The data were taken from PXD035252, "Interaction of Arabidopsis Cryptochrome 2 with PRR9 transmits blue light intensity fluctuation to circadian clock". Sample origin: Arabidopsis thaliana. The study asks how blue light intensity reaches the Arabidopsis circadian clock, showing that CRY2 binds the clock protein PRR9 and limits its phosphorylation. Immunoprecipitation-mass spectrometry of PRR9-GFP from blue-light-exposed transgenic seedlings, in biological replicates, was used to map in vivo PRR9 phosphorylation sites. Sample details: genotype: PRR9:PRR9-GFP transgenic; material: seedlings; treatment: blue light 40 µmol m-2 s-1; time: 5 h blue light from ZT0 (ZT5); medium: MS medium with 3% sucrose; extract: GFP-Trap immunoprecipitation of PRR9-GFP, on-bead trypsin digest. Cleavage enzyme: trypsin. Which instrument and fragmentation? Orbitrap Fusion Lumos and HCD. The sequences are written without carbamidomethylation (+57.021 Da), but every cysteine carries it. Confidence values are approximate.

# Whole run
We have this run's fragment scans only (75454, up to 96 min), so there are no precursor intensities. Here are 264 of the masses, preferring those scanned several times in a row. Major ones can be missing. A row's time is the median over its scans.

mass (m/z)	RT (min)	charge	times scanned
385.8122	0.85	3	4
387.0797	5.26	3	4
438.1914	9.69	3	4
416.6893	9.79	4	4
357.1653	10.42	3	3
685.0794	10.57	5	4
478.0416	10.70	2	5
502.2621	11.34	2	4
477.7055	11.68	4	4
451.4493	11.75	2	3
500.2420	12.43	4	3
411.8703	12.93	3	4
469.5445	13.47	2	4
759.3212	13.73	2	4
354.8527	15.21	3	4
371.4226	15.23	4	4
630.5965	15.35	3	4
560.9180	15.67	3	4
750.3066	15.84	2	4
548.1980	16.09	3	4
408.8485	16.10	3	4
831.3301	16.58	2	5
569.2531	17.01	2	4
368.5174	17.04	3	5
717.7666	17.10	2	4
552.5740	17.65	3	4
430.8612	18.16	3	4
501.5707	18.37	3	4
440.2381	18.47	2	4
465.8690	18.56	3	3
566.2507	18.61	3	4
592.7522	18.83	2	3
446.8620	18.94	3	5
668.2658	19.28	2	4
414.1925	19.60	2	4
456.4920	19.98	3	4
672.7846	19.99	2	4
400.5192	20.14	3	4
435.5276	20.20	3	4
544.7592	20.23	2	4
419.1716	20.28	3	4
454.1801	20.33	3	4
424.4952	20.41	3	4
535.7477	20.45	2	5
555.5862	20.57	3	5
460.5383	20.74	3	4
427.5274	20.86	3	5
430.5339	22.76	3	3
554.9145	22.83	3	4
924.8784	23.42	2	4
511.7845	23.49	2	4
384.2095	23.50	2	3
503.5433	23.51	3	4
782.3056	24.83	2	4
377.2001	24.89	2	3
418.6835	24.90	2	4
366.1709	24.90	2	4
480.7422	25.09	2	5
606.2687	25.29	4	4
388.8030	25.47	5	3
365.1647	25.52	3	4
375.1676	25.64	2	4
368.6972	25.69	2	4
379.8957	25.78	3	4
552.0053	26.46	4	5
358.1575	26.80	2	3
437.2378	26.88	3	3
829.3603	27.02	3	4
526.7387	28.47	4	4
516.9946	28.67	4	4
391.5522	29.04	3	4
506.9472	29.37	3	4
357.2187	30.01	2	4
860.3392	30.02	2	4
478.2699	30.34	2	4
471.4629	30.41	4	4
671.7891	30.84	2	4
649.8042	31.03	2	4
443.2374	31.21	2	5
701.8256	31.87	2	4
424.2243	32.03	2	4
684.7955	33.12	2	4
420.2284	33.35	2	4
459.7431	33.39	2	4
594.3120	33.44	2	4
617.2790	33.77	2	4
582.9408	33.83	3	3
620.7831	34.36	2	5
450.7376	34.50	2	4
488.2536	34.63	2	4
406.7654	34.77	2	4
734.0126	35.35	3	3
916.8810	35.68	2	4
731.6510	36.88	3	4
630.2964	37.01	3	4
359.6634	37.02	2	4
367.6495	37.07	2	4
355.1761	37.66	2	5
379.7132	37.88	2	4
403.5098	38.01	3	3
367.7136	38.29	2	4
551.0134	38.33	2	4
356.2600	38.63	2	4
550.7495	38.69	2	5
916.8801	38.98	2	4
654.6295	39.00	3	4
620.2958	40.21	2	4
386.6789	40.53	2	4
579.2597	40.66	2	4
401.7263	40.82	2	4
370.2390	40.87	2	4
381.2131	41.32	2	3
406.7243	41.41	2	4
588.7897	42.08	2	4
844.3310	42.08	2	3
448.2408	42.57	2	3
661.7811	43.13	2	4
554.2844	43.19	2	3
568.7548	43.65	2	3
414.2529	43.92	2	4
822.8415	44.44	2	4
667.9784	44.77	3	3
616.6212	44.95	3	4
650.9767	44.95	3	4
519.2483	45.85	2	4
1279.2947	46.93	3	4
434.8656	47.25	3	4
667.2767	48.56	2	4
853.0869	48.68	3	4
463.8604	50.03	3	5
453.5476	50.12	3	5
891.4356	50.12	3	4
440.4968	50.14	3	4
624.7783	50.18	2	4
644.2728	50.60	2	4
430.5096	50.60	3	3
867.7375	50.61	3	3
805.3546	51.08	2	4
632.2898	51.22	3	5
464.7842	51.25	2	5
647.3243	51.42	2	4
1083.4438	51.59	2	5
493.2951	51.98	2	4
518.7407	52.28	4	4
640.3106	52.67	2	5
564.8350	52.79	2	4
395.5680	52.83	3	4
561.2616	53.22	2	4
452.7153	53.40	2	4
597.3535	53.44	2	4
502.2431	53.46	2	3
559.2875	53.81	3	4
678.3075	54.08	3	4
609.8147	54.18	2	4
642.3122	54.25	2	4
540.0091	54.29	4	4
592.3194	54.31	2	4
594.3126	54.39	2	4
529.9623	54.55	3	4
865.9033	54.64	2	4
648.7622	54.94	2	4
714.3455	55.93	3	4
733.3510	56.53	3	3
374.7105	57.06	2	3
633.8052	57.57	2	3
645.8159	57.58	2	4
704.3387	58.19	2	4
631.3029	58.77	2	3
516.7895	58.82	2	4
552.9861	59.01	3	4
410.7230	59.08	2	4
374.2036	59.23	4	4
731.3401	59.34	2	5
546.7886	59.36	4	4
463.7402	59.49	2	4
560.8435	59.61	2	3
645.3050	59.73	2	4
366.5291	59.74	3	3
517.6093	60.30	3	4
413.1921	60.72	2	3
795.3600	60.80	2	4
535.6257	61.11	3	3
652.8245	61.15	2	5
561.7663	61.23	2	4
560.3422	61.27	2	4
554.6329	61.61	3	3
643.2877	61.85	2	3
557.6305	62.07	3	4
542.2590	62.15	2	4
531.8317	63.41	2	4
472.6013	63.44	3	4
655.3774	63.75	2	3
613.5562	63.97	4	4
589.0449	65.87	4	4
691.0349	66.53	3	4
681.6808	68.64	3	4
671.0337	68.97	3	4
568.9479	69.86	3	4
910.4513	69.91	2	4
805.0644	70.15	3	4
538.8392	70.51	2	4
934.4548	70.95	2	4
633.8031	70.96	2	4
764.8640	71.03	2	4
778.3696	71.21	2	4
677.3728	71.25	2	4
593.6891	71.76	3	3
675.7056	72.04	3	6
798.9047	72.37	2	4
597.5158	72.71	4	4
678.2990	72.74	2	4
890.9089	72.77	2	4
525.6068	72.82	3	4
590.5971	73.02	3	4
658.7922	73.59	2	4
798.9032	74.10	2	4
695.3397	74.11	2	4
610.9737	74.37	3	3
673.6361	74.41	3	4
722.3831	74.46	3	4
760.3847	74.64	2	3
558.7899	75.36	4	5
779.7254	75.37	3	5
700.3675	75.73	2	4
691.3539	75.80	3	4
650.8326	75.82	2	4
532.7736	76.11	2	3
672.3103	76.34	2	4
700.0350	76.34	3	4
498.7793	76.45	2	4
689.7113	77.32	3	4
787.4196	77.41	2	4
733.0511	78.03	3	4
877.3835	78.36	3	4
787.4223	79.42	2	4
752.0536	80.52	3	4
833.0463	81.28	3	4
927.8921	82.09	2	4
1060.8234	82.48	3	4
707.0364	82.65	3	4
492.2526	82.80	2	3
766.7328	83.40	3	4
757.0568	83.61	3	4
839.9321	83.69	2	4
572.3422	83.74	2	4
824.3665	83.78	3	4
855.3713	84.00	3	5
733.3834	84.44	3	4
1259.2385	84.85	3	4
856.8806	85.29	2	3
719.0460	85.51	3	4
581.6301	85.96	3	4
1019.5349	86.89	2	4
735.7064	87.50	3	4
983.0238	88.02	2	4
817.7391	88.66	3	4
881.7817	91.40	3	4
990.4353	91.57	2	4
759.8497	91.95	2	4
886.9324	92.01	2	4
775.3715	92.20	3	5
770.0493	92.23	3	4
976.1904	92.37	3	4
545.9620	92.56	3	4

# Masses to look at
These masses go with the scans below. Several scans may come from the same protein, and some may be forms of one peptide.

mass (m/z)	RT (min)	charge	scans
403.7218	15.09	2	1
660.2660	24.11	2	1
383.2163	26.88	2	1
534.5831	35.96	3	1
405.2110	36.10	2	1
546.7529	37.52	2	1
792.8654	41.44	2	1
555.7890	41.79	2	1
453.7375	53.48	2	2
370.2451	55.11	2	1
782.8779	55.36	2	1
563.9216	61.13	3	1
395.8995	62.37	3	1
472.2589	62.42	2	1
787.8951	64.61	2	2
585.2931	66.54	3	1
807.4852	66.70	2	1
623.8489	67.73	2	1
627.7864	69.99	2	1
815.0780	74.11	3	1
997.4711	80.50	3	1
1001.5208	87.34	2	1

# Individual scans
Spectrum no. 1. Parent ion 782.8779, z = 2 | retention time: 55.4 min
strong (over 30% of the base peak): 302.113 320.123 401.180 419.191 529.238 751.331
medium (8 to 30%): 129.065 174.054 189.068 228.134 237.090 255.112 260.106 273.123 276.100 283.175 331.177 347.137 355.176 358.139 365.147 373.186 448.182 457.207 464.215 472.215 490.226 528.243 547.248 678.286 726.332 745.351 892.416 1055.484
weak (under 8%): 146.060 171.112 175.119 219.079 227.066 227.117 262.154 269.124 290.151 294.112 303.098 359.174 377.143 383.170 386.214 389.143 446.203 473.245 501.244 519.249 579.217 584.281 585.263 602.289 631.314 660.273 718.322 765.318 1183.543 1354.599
Best match: IPGNQYFNSASPNR, probability 90%
Fragment ions: y1 at 175.119; y7++ at 373.186; y3 at 386.214; y4 at 473.245; y9-H2O++ at 519.249; y9++ at 528.243; y6 at 631.314; y13++ at 726.332; y7 at 745.351; y8 at 892.416; y9 at 1055.484; y10 at 1183.543; y12 at 1354.599

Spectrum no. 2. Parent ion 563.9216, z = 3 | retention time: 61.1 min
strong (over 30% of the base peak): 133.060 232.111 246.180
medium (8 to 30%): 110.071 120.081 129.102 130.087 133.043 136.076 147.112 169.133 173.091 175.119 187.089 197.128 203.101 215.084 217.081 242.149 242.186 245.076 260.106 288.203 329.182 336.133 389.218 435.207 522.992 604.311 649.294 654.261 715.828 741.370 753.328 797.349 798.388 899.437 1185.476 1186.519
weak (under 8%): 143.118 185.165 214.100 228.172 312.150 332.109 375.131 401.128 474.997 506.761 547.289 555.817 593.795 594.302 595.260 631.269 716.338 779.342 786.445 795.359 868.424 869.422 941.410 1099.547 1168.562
Best match: CVDESSLTGHGWDVK, probability 99%
Fragment ions: immonium H at 110.071; y1-H2O at 129.102; y1-NH3 at 130.087; a1 at 133.043; y1 at 147.112; y2-H2O at 228.172; a2 at 232.111; y2 at 246.180; b2 at 260.106; int(DES) at 332.109; b3 at 375.131; y9++ at 506.761; y4 at 547.289; y11++ at 593.795; y11++ 13C at 594.302; y5 at 604.311; y13++ at 715.828; y6 at 741.370; y7 at 798.388; y8 at 899.437; y10 at 1099.547; y11-H2O at 1168.562

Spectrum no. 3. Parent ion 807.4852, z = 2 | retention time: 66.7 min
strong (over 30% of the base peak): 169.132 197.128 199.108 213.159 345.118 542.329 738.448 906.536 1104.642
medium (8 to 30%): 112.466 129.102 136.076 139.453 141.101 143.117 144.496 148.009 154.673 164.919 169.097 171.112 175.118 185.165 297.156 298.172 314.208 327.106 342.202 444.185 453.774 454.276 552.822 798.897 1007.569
Best match: LVTPVPTPAPVPAQVK, probability 90%
Fragment ions: y1-H2O at 129.102; int(PA-CO) at 141.101; int(PA) at 169.097; int(PV-CO) at 169.132; int(TP-CO) at 171.112; a2 at 185.165; int(PV) at 197.128; int(TP) at 199.108; b2 at 213.159; int(PAQ) at 297.156; b3 at 314.208; y9++ at 453.774; y9++ 13C at 454.276; y5 at 542.329; y11++ at 552.822; y7 at 738.448; y9 at 906.536; y11 at 1104.642

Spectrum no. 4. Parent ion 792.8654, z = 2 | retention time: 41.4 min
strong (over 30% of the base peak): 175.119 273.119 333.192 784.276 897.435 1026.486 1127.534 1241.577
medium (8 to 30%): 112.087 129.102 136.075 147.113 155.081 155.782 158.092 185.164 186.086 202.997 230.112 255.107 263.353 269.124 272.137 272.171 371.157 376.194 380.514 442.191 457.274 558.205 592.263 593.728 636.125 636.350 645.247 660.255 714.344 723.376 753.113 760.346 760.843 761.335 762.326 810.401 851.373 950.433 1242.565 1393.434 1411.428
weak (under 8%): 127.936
Best match: ASNANTESSSFISNR, probability 99%
Fragment ions: immonium R-NH3 at 112.087; y1-NH3 at 158.092; y1 at 175.119; int(NA) at 186.086; b3-H2O at 255.107; y2-NH3 at 272.137; b3 at 273.119; y3 at 376.194; y5 at 636.350; y6 at 723.376; y7 at 810.401; y8 at 897.435; y9 at 1026.486; y10 at 1127.534; y11 at 1241.577

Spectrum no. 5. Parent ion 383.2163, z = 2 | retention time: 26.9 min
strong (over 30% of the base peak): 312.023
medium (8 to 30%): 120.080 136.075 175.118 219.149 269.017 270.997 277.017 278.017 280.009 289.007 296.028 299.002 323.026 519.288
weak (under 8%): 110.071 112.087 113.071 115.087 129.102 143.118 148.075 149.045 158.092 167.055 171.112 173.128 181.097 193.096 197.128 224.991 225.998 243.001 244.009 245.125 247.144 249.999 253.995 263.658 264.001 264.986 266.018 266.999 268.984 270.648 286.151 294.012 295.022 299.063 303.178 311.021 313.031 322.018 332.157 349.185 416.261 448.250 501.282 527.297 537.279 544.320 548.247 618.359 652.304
Best match: FVAVSSR, probability 98%
Fragment ions: immonium R-NH3 at 112.087; immonium F at 120.080; y1-NH3 at 158.092; y1 at 175.118; a2 at 219.149; y2-NH3 at 245.125; b2 at 247.144; y3-NH3 at 332.157; y3 at 349.185; y4 at 448.250; y5-H2O at 501.282; y5 at 519.288; y6 at 618.359

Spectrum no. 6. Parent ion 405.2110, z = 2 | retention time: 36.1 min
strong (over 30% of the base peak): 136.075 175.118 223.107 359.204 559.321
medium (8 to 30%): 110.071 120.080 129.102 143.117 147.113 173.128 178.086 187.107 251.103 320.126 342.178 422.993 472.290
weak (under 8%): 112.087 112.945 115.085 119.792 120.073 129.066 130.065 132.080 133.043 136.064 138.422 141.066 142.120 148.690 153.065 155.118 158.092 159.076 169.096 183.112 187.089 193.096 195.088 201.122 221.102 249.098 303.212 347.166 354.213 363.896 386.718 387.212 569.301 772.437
Best match: SYSIPSR, probability 45% or another sequence or form, probability 55%
Fragment ions: immonium R-NH3 at 112.087; immonium Y at 136.075; y1-NH3 at 158.092; int(SI-CO) at 173.128; y1 at 175.118; int(SI-H2O) at 183.112; int(SI) at 201.122; a2 at 223.107; b2 at 251.103; b3-H2O at 320.126; y3-NH3 at 342.178; y3 at 359.204; y4 at 472.290; y5 at 559.321

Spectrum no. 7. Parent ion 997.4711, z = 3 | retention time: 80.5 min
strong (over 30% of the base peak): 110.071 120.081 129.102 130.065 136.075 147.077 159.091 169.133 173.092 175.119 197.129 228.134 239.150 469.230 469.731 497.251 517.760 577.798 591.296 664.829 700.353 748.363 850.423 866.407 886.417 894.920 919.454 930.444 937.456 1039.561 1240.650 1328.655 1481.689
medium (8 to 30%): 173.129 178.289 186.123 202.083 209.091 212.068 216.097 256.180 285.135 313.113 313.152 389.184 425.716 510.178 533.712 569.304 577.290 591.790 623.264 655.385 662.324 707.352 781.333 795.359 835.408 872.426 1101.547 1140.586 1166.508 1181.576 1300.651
Best match: VRPSSAHDSPFFTTNSGAPVWNNNSSLT, probability 90%
Fragment ions: immonium H at 110.071; b2-NH3++ at 120.081; immonium W at 159.091; b2-NH3 at 239.150; b2 at 256.180; int(SGAP) at 313.152; b8++ at 425.716; b9++ at 469.230; int(PVWN) at 497.251; b10++ at 517.760; b11++ at 591.296; b12++ at 664.829; b8 at 850.423; b16++ at 866.407; b17-NH3++ at 886.417; b17++ at 894.920; b9-H2O at 919.454; b18++ at 930.444; b9 at 937.456; b11 at 1181.576; a12 at 1300.651; b12 at 1328.655

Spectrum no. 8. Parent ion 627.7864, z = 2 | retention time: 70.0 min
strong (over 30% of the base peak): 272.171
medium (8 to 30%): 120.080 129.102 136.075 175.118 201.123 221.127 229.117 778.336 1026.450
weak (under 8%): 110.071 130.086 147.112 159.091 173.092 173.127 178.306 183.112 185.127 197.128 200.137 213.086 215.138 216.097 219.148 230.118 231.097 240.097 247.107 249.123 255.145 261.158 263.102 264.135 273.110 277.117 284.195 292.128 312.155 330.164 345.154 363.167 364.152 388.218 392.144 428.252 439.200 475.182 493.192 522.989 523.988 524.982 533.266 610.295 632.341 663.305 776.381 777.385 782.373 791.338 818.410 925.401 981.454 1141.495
Best match: VETFDEFDPR, probability 99%
Fragment ions: immonium F at 120.080; y1 at 175.118; a2 at 201.123; int(DP) at 213.086; int(TF-CO) at 221.127; b2 at 229.117; int(ET) at 231.097; int(TF) at 249.123; y2-NH3 at 255.145; int(FD) at 263.102; y2 at 272.171; int(EF) at 277.117; b3-H2O at 312.155; b3 at 330.164; int(TFD) at 364.152; int(FDE) at 392.144; int(ETFD) at 493.192; y5 at 663.305; y6 at 778.336; y7 at 925.401; y8 at 1026.450

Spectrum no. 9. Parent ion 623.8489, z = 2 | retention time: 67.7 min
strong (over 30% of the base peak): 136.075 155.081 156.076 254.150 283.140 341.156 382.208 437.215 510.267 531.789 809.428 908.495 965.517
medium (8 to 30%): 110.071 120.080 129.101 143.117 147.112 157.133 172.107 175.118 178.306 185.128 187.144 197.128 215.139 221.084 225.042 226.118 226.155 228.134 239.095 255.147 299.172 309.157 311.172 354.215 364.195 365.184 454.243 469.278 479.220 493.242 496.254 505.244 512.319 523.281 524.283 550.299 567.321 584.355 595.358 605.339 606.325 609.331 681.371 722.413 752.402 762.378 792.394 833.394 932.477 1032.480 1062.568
Best match: IAPGVGANLLGQH, probability 99%
Fragment ions: immonium H at 110.071; int(PG) at 155.081; y1 at 156.076; a2 at 157.133; b2 at 185.128; int(APG) at 226.118; int(NL) at 228.134; int(PGV) at 254.150; int(ANL) at 299.172; int(PGVG) at 311.172; y3 at 341.156; int(PGVGA) at 382.208; y4-NH3 at 437.215; y4 at 454.243; int(PGVGAN) at 496.254; y11-NH3++ at 523.281; y11++ at 531.789; y5-NH3 at 550.299; y5 at 567.321; y6 at 681.371; y7 at 752.402; y8-NH3 at 792.394; y8 at 809.428; y9 at 908.495; y10 at 965.517; y11 at 1062.568

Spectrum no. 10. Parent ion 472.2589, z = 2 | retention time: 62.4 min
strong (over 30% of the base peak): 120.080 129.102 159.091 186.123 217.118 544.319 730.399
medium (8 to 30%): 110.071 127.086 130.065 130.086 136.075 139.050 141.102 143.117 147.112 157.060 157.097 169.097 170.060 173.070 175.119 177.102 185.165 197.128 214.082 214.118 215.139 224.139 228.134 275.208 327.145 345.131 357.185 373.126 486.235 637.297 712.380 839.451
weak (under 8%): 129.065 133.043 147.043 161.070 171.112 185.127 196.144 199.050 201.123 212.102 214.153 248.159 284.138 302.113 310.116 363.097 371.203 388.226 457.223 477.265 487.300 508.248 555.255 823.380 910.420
Best match: NVWGVNVR, probability 98%
Fragment ions: immonium W at 159.091; y1 at 175.119; a2 at 186.123; b2 at 214.118; y6-NH3++ at 357.185; y3-NH3 at 371.203; y3 at 388.226; b4 at 457.223; y4 at 487.300; y5 at 544.319; y6 at 730.399

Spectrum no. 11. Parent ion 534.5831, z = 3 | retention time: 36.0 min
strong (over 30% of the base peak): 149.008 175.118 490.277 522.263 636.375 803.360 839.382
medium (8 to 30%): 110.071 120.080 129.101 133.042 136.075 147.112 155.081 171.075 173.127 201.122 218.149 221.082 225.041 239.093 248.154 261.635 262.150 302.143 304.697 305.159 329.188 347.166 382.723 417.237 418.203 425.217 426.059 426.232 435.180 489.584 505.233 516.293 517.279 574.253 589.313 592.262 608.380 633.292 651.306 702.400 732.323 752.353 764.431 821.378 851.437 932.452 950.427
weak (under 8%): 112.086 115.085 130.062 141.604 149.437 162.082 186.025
Best match: unassigned

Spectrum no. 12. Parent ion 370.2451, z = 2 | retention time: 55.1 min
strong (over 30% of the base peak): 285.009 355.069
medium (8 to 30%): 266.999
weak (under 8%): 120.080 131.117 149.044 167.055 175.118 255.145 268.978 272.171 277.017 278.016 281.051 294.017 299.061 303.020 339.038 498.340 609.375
Best match: ALGLLPR, probability 65% or another sequence or form, probability 35%
Fragment ions: y1 at 175.118; y2-NH3 at 255.145; y2 at 272.171; y4 at 498.340

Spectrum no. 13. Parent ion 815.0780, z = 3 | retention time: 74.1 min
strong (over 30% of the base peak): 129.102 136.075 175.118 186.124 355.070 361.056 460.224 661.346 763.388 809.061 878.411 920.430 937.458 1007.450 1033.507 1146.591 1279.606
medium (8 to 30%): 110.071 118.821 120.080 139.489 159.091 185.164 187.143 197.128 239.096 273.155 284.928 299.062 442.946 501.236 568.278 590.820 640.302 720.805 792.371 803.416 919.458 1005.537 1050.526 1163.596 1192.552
Best match: no peptide assigned

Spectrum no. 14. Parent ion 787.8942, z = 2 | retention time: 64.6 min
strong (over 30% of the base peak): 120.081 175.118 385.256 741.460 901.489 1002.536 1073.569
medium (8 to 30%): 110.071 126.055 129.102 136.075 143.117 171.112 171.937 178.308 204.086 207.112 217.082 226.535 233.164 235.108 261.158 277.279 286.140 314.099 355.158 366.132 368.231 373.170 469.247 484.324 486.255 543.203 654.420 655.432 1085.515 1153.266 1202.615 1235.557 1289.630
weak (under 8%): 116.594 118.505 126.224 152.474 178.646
Best match: LGDSEATCSGIVPLR, probability 99%
Fragment ions: a2 at 143.117; b2 at 171.112; y1 at 175.118; int(SE) at 217.082; b3 at 286.140; b4-H2O at 355.158; y3-NH3 at 368.231; b4 at 373.170; y3 at 385.256; y4 at 484.324; y6 at 654.420; y7 at 741.460; y8 at 901.489; y9 at 1002.536; y10 at 1073.569; y11 at 1202.615

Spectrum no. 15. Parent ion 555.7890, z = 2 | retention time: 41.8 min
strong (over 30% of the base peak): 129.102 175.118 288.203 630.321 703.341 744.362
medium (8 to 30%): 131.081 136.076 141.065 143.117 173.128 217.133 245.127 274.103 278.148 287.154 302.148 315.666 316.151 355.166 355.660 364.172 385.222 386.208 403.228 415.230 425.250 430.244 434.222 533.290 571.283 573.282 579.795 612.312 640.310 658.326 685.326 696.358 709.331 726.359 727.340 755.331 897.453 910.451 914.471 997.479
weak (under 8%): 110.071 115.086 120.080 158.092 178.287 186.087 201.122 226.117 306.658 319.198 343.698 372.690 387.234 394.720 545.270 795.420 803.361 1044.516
Best match: ISDVYVDTAK, probability 90%
Fragment ions: y1-H2O at 129.102; immonium Y at 136.076; a2 at 173.128; b2 at 201.122; b3 at 316.151; y3 at 319.198; y4 at 434.222; y5 at 533.290; y6 at 696.358; y7 at 795.420; y8 at 910.451; y9 at 997.479

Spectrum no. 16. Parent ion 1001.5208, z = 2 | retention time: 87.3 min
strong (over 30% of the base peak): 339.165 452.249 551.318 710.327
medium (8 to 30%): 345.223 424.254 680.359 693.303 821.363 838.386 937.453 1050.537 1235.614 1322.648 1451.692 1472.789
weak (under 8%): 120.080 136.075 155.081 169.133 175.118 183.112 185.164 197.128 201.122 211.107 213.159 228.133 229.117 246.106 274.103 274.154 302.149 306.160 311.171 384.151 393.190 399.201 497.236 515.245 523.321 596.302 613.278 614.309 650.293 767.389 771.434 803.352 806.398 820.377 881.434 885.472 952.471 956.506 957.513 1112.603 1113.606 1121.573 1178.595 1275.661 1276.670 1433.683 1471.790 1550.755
Best match: EVPGFPVYGVANPTIDGIR via the M+1 peak, probability 20% or EVPGFPVYGVAN[Deamidated]PTIDGIR, probability 10% or another sequence or form, probability 70%
Fragment ions for the leading candidate: immonium F at 120.080; immonium Y at 136.075; y1 at 175.118; a2 at 201.122; b2-H2O at 211.107; b2 at 229.117; y3 at 345.223; y7 at 771.434; y8 at 885.472; y9 at 956.506; y9 13C at 957.513; y11 at 1112.603; y11 13C at 1113.606; y12 at 1275.661; y12 13C at 1276.670; y14 at 1471.790; y14 13C at 1472.789

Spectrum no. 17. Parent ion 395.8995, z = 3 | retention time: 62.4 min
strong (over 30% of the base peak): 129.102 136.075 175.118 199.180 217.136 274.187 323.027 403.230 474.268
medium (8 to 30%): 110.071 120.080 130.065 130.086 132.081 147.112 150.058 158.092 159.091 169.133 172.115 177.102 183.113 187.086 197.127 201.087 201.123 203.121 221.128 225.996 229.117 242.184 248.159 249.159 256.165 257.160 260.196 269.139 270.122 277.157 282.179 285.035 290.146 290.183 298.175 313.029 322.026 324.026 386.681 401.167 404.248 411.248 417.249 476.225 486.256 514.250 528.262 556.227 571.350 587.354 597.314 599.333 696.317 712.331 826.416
Best match: LKEDILAEVR, probability 99%
Fragment ions: y1-NH3 at 158.092; y1 at 175.118; b2 at 242.184; y2-NH3 at 257.160; y2 at 274.187; y3 at 403.230; y4 at 474.268; b4 at 486.256; y5 at 587.354; b5 at 599.333

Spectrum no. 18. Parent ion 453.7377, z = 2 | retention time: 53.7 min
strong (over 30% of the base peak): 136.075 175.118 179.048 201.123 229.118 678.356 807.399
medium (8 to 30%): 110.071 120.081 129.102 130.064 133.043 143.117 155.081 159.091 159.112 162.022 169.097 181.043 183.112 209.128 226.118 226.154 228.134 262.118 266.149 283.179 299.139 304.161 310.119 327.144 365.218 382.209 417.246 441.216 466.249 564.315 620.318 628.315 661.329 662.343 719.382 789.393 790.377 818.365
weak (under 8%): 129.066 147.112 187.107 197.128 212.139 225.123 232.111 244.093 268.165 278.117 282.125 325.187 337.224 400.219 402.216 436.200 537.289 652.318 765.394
Best match: VENFLER, probability 99%
Fragment ions: immonium F at 120.081; y1 at 175.118; a2 at 201.123; b2 at 229.118; int(EN) at 244.093; int(NF) at 262.118; y2 at 304.161; y3-NH3 at 400.219; y3 at 417.246; y4 at 564.315; y5-NH3 at 661.329; y5 at 678.356; y6-H2O at 789.393; y6-NH3 at 790.377; y6 at 807.399

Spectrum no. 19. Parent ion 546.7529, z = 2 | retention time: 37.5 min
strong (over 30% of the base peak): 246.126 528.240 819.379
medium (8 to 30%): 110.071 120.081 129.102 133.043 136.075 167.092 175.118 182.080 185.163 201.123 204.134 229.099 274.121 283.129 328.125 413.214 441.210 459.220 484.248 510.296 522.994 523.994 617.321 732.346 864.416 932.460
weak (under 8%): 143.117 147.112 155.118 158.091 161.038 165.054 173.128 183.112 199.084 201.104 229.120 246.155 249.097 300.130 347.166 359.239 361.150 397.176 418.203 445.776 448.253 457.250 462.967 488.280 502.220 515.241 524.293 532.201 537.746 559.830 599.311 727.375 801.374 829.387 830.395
Best match: CLSDEEAIR, probability 99%
Fragment ions: a1 at 133.043; y1-NH3 at 158.091; int(LS-CO) at 173.128; y1 at 175.118; int(LS-H2O) at 183.112; int(LS) at 201.123; a2 at 246.126; b2 at 274.121; y3 at 359.239; b3 at 361.150; y4 at 488.280; prec-H2O++ at 537.746; y5-H2O at 599.311; y5 at 617.321; y6 at 732.346; y7-H2O at 801.374; y7 at 819.379; y8 at 932.460

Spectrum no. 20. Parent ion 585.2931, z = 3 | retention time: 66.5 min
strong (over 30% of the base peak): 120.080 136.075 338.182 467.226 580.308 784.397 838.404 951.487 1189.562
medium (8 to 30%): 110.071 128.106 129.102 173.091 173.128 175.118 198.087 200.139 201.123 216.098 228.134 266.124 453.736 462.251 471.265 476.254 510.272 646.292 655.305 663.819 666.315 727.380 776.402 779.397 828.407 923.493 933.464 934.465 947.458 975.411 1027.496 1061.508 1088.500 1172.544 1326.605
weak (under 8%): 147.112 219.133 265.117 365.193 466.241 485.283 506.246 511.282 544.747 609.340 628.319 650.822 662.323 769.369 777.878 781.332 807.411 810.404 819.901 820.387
Best match: VTNLHQNYGFIEYR, probability 99%
Fragment ions: immonium H at 110.071; immonium F at 120.080; immonium Y at 136.075; a2 at 173.128; y1 at 175.118; int(TN-H2O) at 198.087; int(NL-CO) at 200.139; b2 at 201.123; int(TN) at 216.098; int(NL) at 228.134; int(HQ) at 266.124; y2 at 338.182; int(NLH) at 365.193; int(TNLH) at 466.241; y3 at 467.226; y4 at 580.308; y10-NH3++ at 655.305; y10++ at 663.819; y5 at 727.380; y6 at 784.397; b7 at 807.411; y7 at 947.458; b9 at 1027.496; y8 at 1061.508; y9-NH3 at 1172.544; y9 at 1189.562; y10 at 1326.605

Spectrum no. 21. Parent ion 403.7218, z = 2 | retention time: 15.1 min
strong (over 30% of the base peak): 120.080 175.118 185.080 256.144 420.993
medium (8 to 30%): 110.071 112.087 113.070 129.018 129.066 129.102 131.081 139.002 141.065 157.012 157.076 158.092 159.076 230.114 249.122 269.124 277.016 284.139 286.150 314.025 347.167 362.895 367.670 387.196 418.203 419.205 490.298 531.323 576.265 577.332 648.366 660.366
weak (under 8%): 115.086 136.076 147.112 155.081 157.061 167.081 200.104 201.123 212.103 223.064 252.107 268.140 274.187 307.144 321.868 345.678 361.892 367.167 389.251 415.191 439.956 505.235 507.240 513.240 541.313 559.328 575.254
Best match: GTASTLTR, probability 98%
Fragment ions: immonium R-NH3 at 112.087; a2 at 131.081; b2-H2O at 141.065; y1-NH3 at 158.092; b2 at 159.076; y1 at 175.118; b3-H2O at 212.103; b3 at 230.114; y3 at 389.251; y4 at 490.298; y5-H2O at 559.328; y5 at 577.332; y6 at 648.366

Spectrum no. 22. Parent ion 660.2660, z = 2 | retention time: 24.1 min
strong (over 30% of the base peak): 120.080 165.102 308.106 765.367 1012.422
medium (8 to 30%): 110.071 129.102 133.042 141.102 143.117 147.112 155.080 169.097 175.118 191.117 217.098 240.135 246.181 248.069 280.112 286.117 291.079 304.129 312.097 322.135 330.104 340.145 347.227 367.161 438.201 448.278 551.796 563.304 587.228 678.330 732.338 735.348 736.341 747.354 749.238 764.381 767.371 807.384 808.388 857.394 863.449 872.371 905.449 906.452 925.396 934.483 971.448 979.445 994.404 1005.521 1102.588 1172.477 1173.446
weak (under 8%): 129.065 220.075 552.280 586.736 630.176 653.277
Best match: FCSCSDDTTVK, probability 99%
Fragment ions: immonium F at 120.080; y1-H2O at 129.102; immonium C(cam) at 133.042; y1 at 147.112; y2 at 246.181; a2 at 280.112; b2 at 308.106; y3 at 347.227; y4 at 448.278; y5 at 563.304; y10++ at 586.736; y6 at 678.330; y7-H2O at 747.354; y7 at 765.367; y8 at 925.396; y9-H2O at 994.404; y9 at 1012.422; y10 at 1172.477
Probable co-eluting peptide: ESPAAVQTSSDVK [z=2] - y7 at 764.381; y8 at 863.449; y9 at 934.483; y10 at 1005.521

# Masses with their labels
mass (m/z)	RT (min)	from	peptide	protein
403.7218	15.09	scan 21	GTASTLTR	RPL4
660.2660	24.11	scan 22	FCSCSDDTTVK	FY
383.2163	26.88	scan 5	FVAVSSR	BDX
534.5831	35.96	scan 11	unknown	-
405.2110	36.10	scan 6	SYSIPSR (only a guess)	Hydroxyproline-rich glycoprotein family protein (Q9LW19), if the peptide is right
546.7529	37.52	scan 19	CLSDEEAIR	CAT1
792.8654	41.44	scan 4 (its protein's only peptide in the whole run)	ASNANTESSSFISNR	TOL5 (rests on one peptide)
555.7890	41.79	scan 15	ISDVYVDTAK	Rhamnogalacturonase A/B/Epimerase-like pectate lyase domain-containing protein (A0A654FS51)
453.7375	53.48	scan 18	VENFLER	RPS9B (or a close relative)
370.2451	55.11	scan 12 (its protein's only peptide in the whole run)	ALGLLPR (uncertain)	T1N24.22, if the peptide is right (rests on one peptide)
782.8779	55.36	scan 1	IPGNQYFNSASPNR	HnRNP-like protein (Q9SU99)
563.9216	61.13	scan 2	CVDESSLTGHGWDVK	FY
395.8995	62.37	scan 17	LKEDILAEVR	Metal ion-binding protein (F4IX22)
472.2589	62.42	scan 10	NVWGVNVR	Rhamnogalacturonase A/B/Epimerase-like pectate lyase domain-containing protein (A0A654FS51)
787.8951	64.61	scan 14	LGDSEATCSGIVPLR	Rhamnogalacturonase A/B/Epimerase-like pectate lyase domain-containing protein (A0A654FS51)
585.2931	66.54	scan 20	VTNLHQNYGFIEYR	Splicing factor 3B subunit 4 (Q8LAF1)
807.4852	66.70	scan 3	LVTPVPTPAPVPAQVK	RAP2-7
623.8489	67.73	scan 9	IAPGVGANLLGQH	Splicing factor 3B subunit 4 (Q8LAF1)
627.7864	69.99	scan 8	VETFDEFDPR	EPSIN2
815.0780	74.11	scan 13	unknown	-
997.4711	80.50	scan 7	VRPSSAHDSPFFTTNSGAPVWNNNSSLT	CAT1
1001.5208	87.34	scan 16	EVPGFPVYGVANPTIDGIR via the M+1 peak (only a guess)	Metal ion-binding protein (F4IX22), if the peptide is right

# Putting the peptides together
- Scans 2 and 22: 2 peptides of Flowering time control protein FY (FY, Q6NLV4). These scans cover residues 222-232 and 239-253 of its 647 residues.
- Scans 7 and 19: 2 peptides of Catalase-1 (CAT1, Q96528). These scans cover residues 6-33 and 234-242 of its 492 residues.
- Scans 9 and 20: 2 peptides of Splicing factor 3B subunit 4 (Q8LAF1). These scans cover residues 5-17 and 61-74 of its 363 residues.
- Scans 10, 14 and 15: 3 peptides of Rhamnogalacturonase A/B/Epimerase-like pectate lyase domain-containing protein (AN1_LOCUS19115, A0A654FS51). These scans cover residues 21-35, 330-339 and 371-378 of its 444 residues.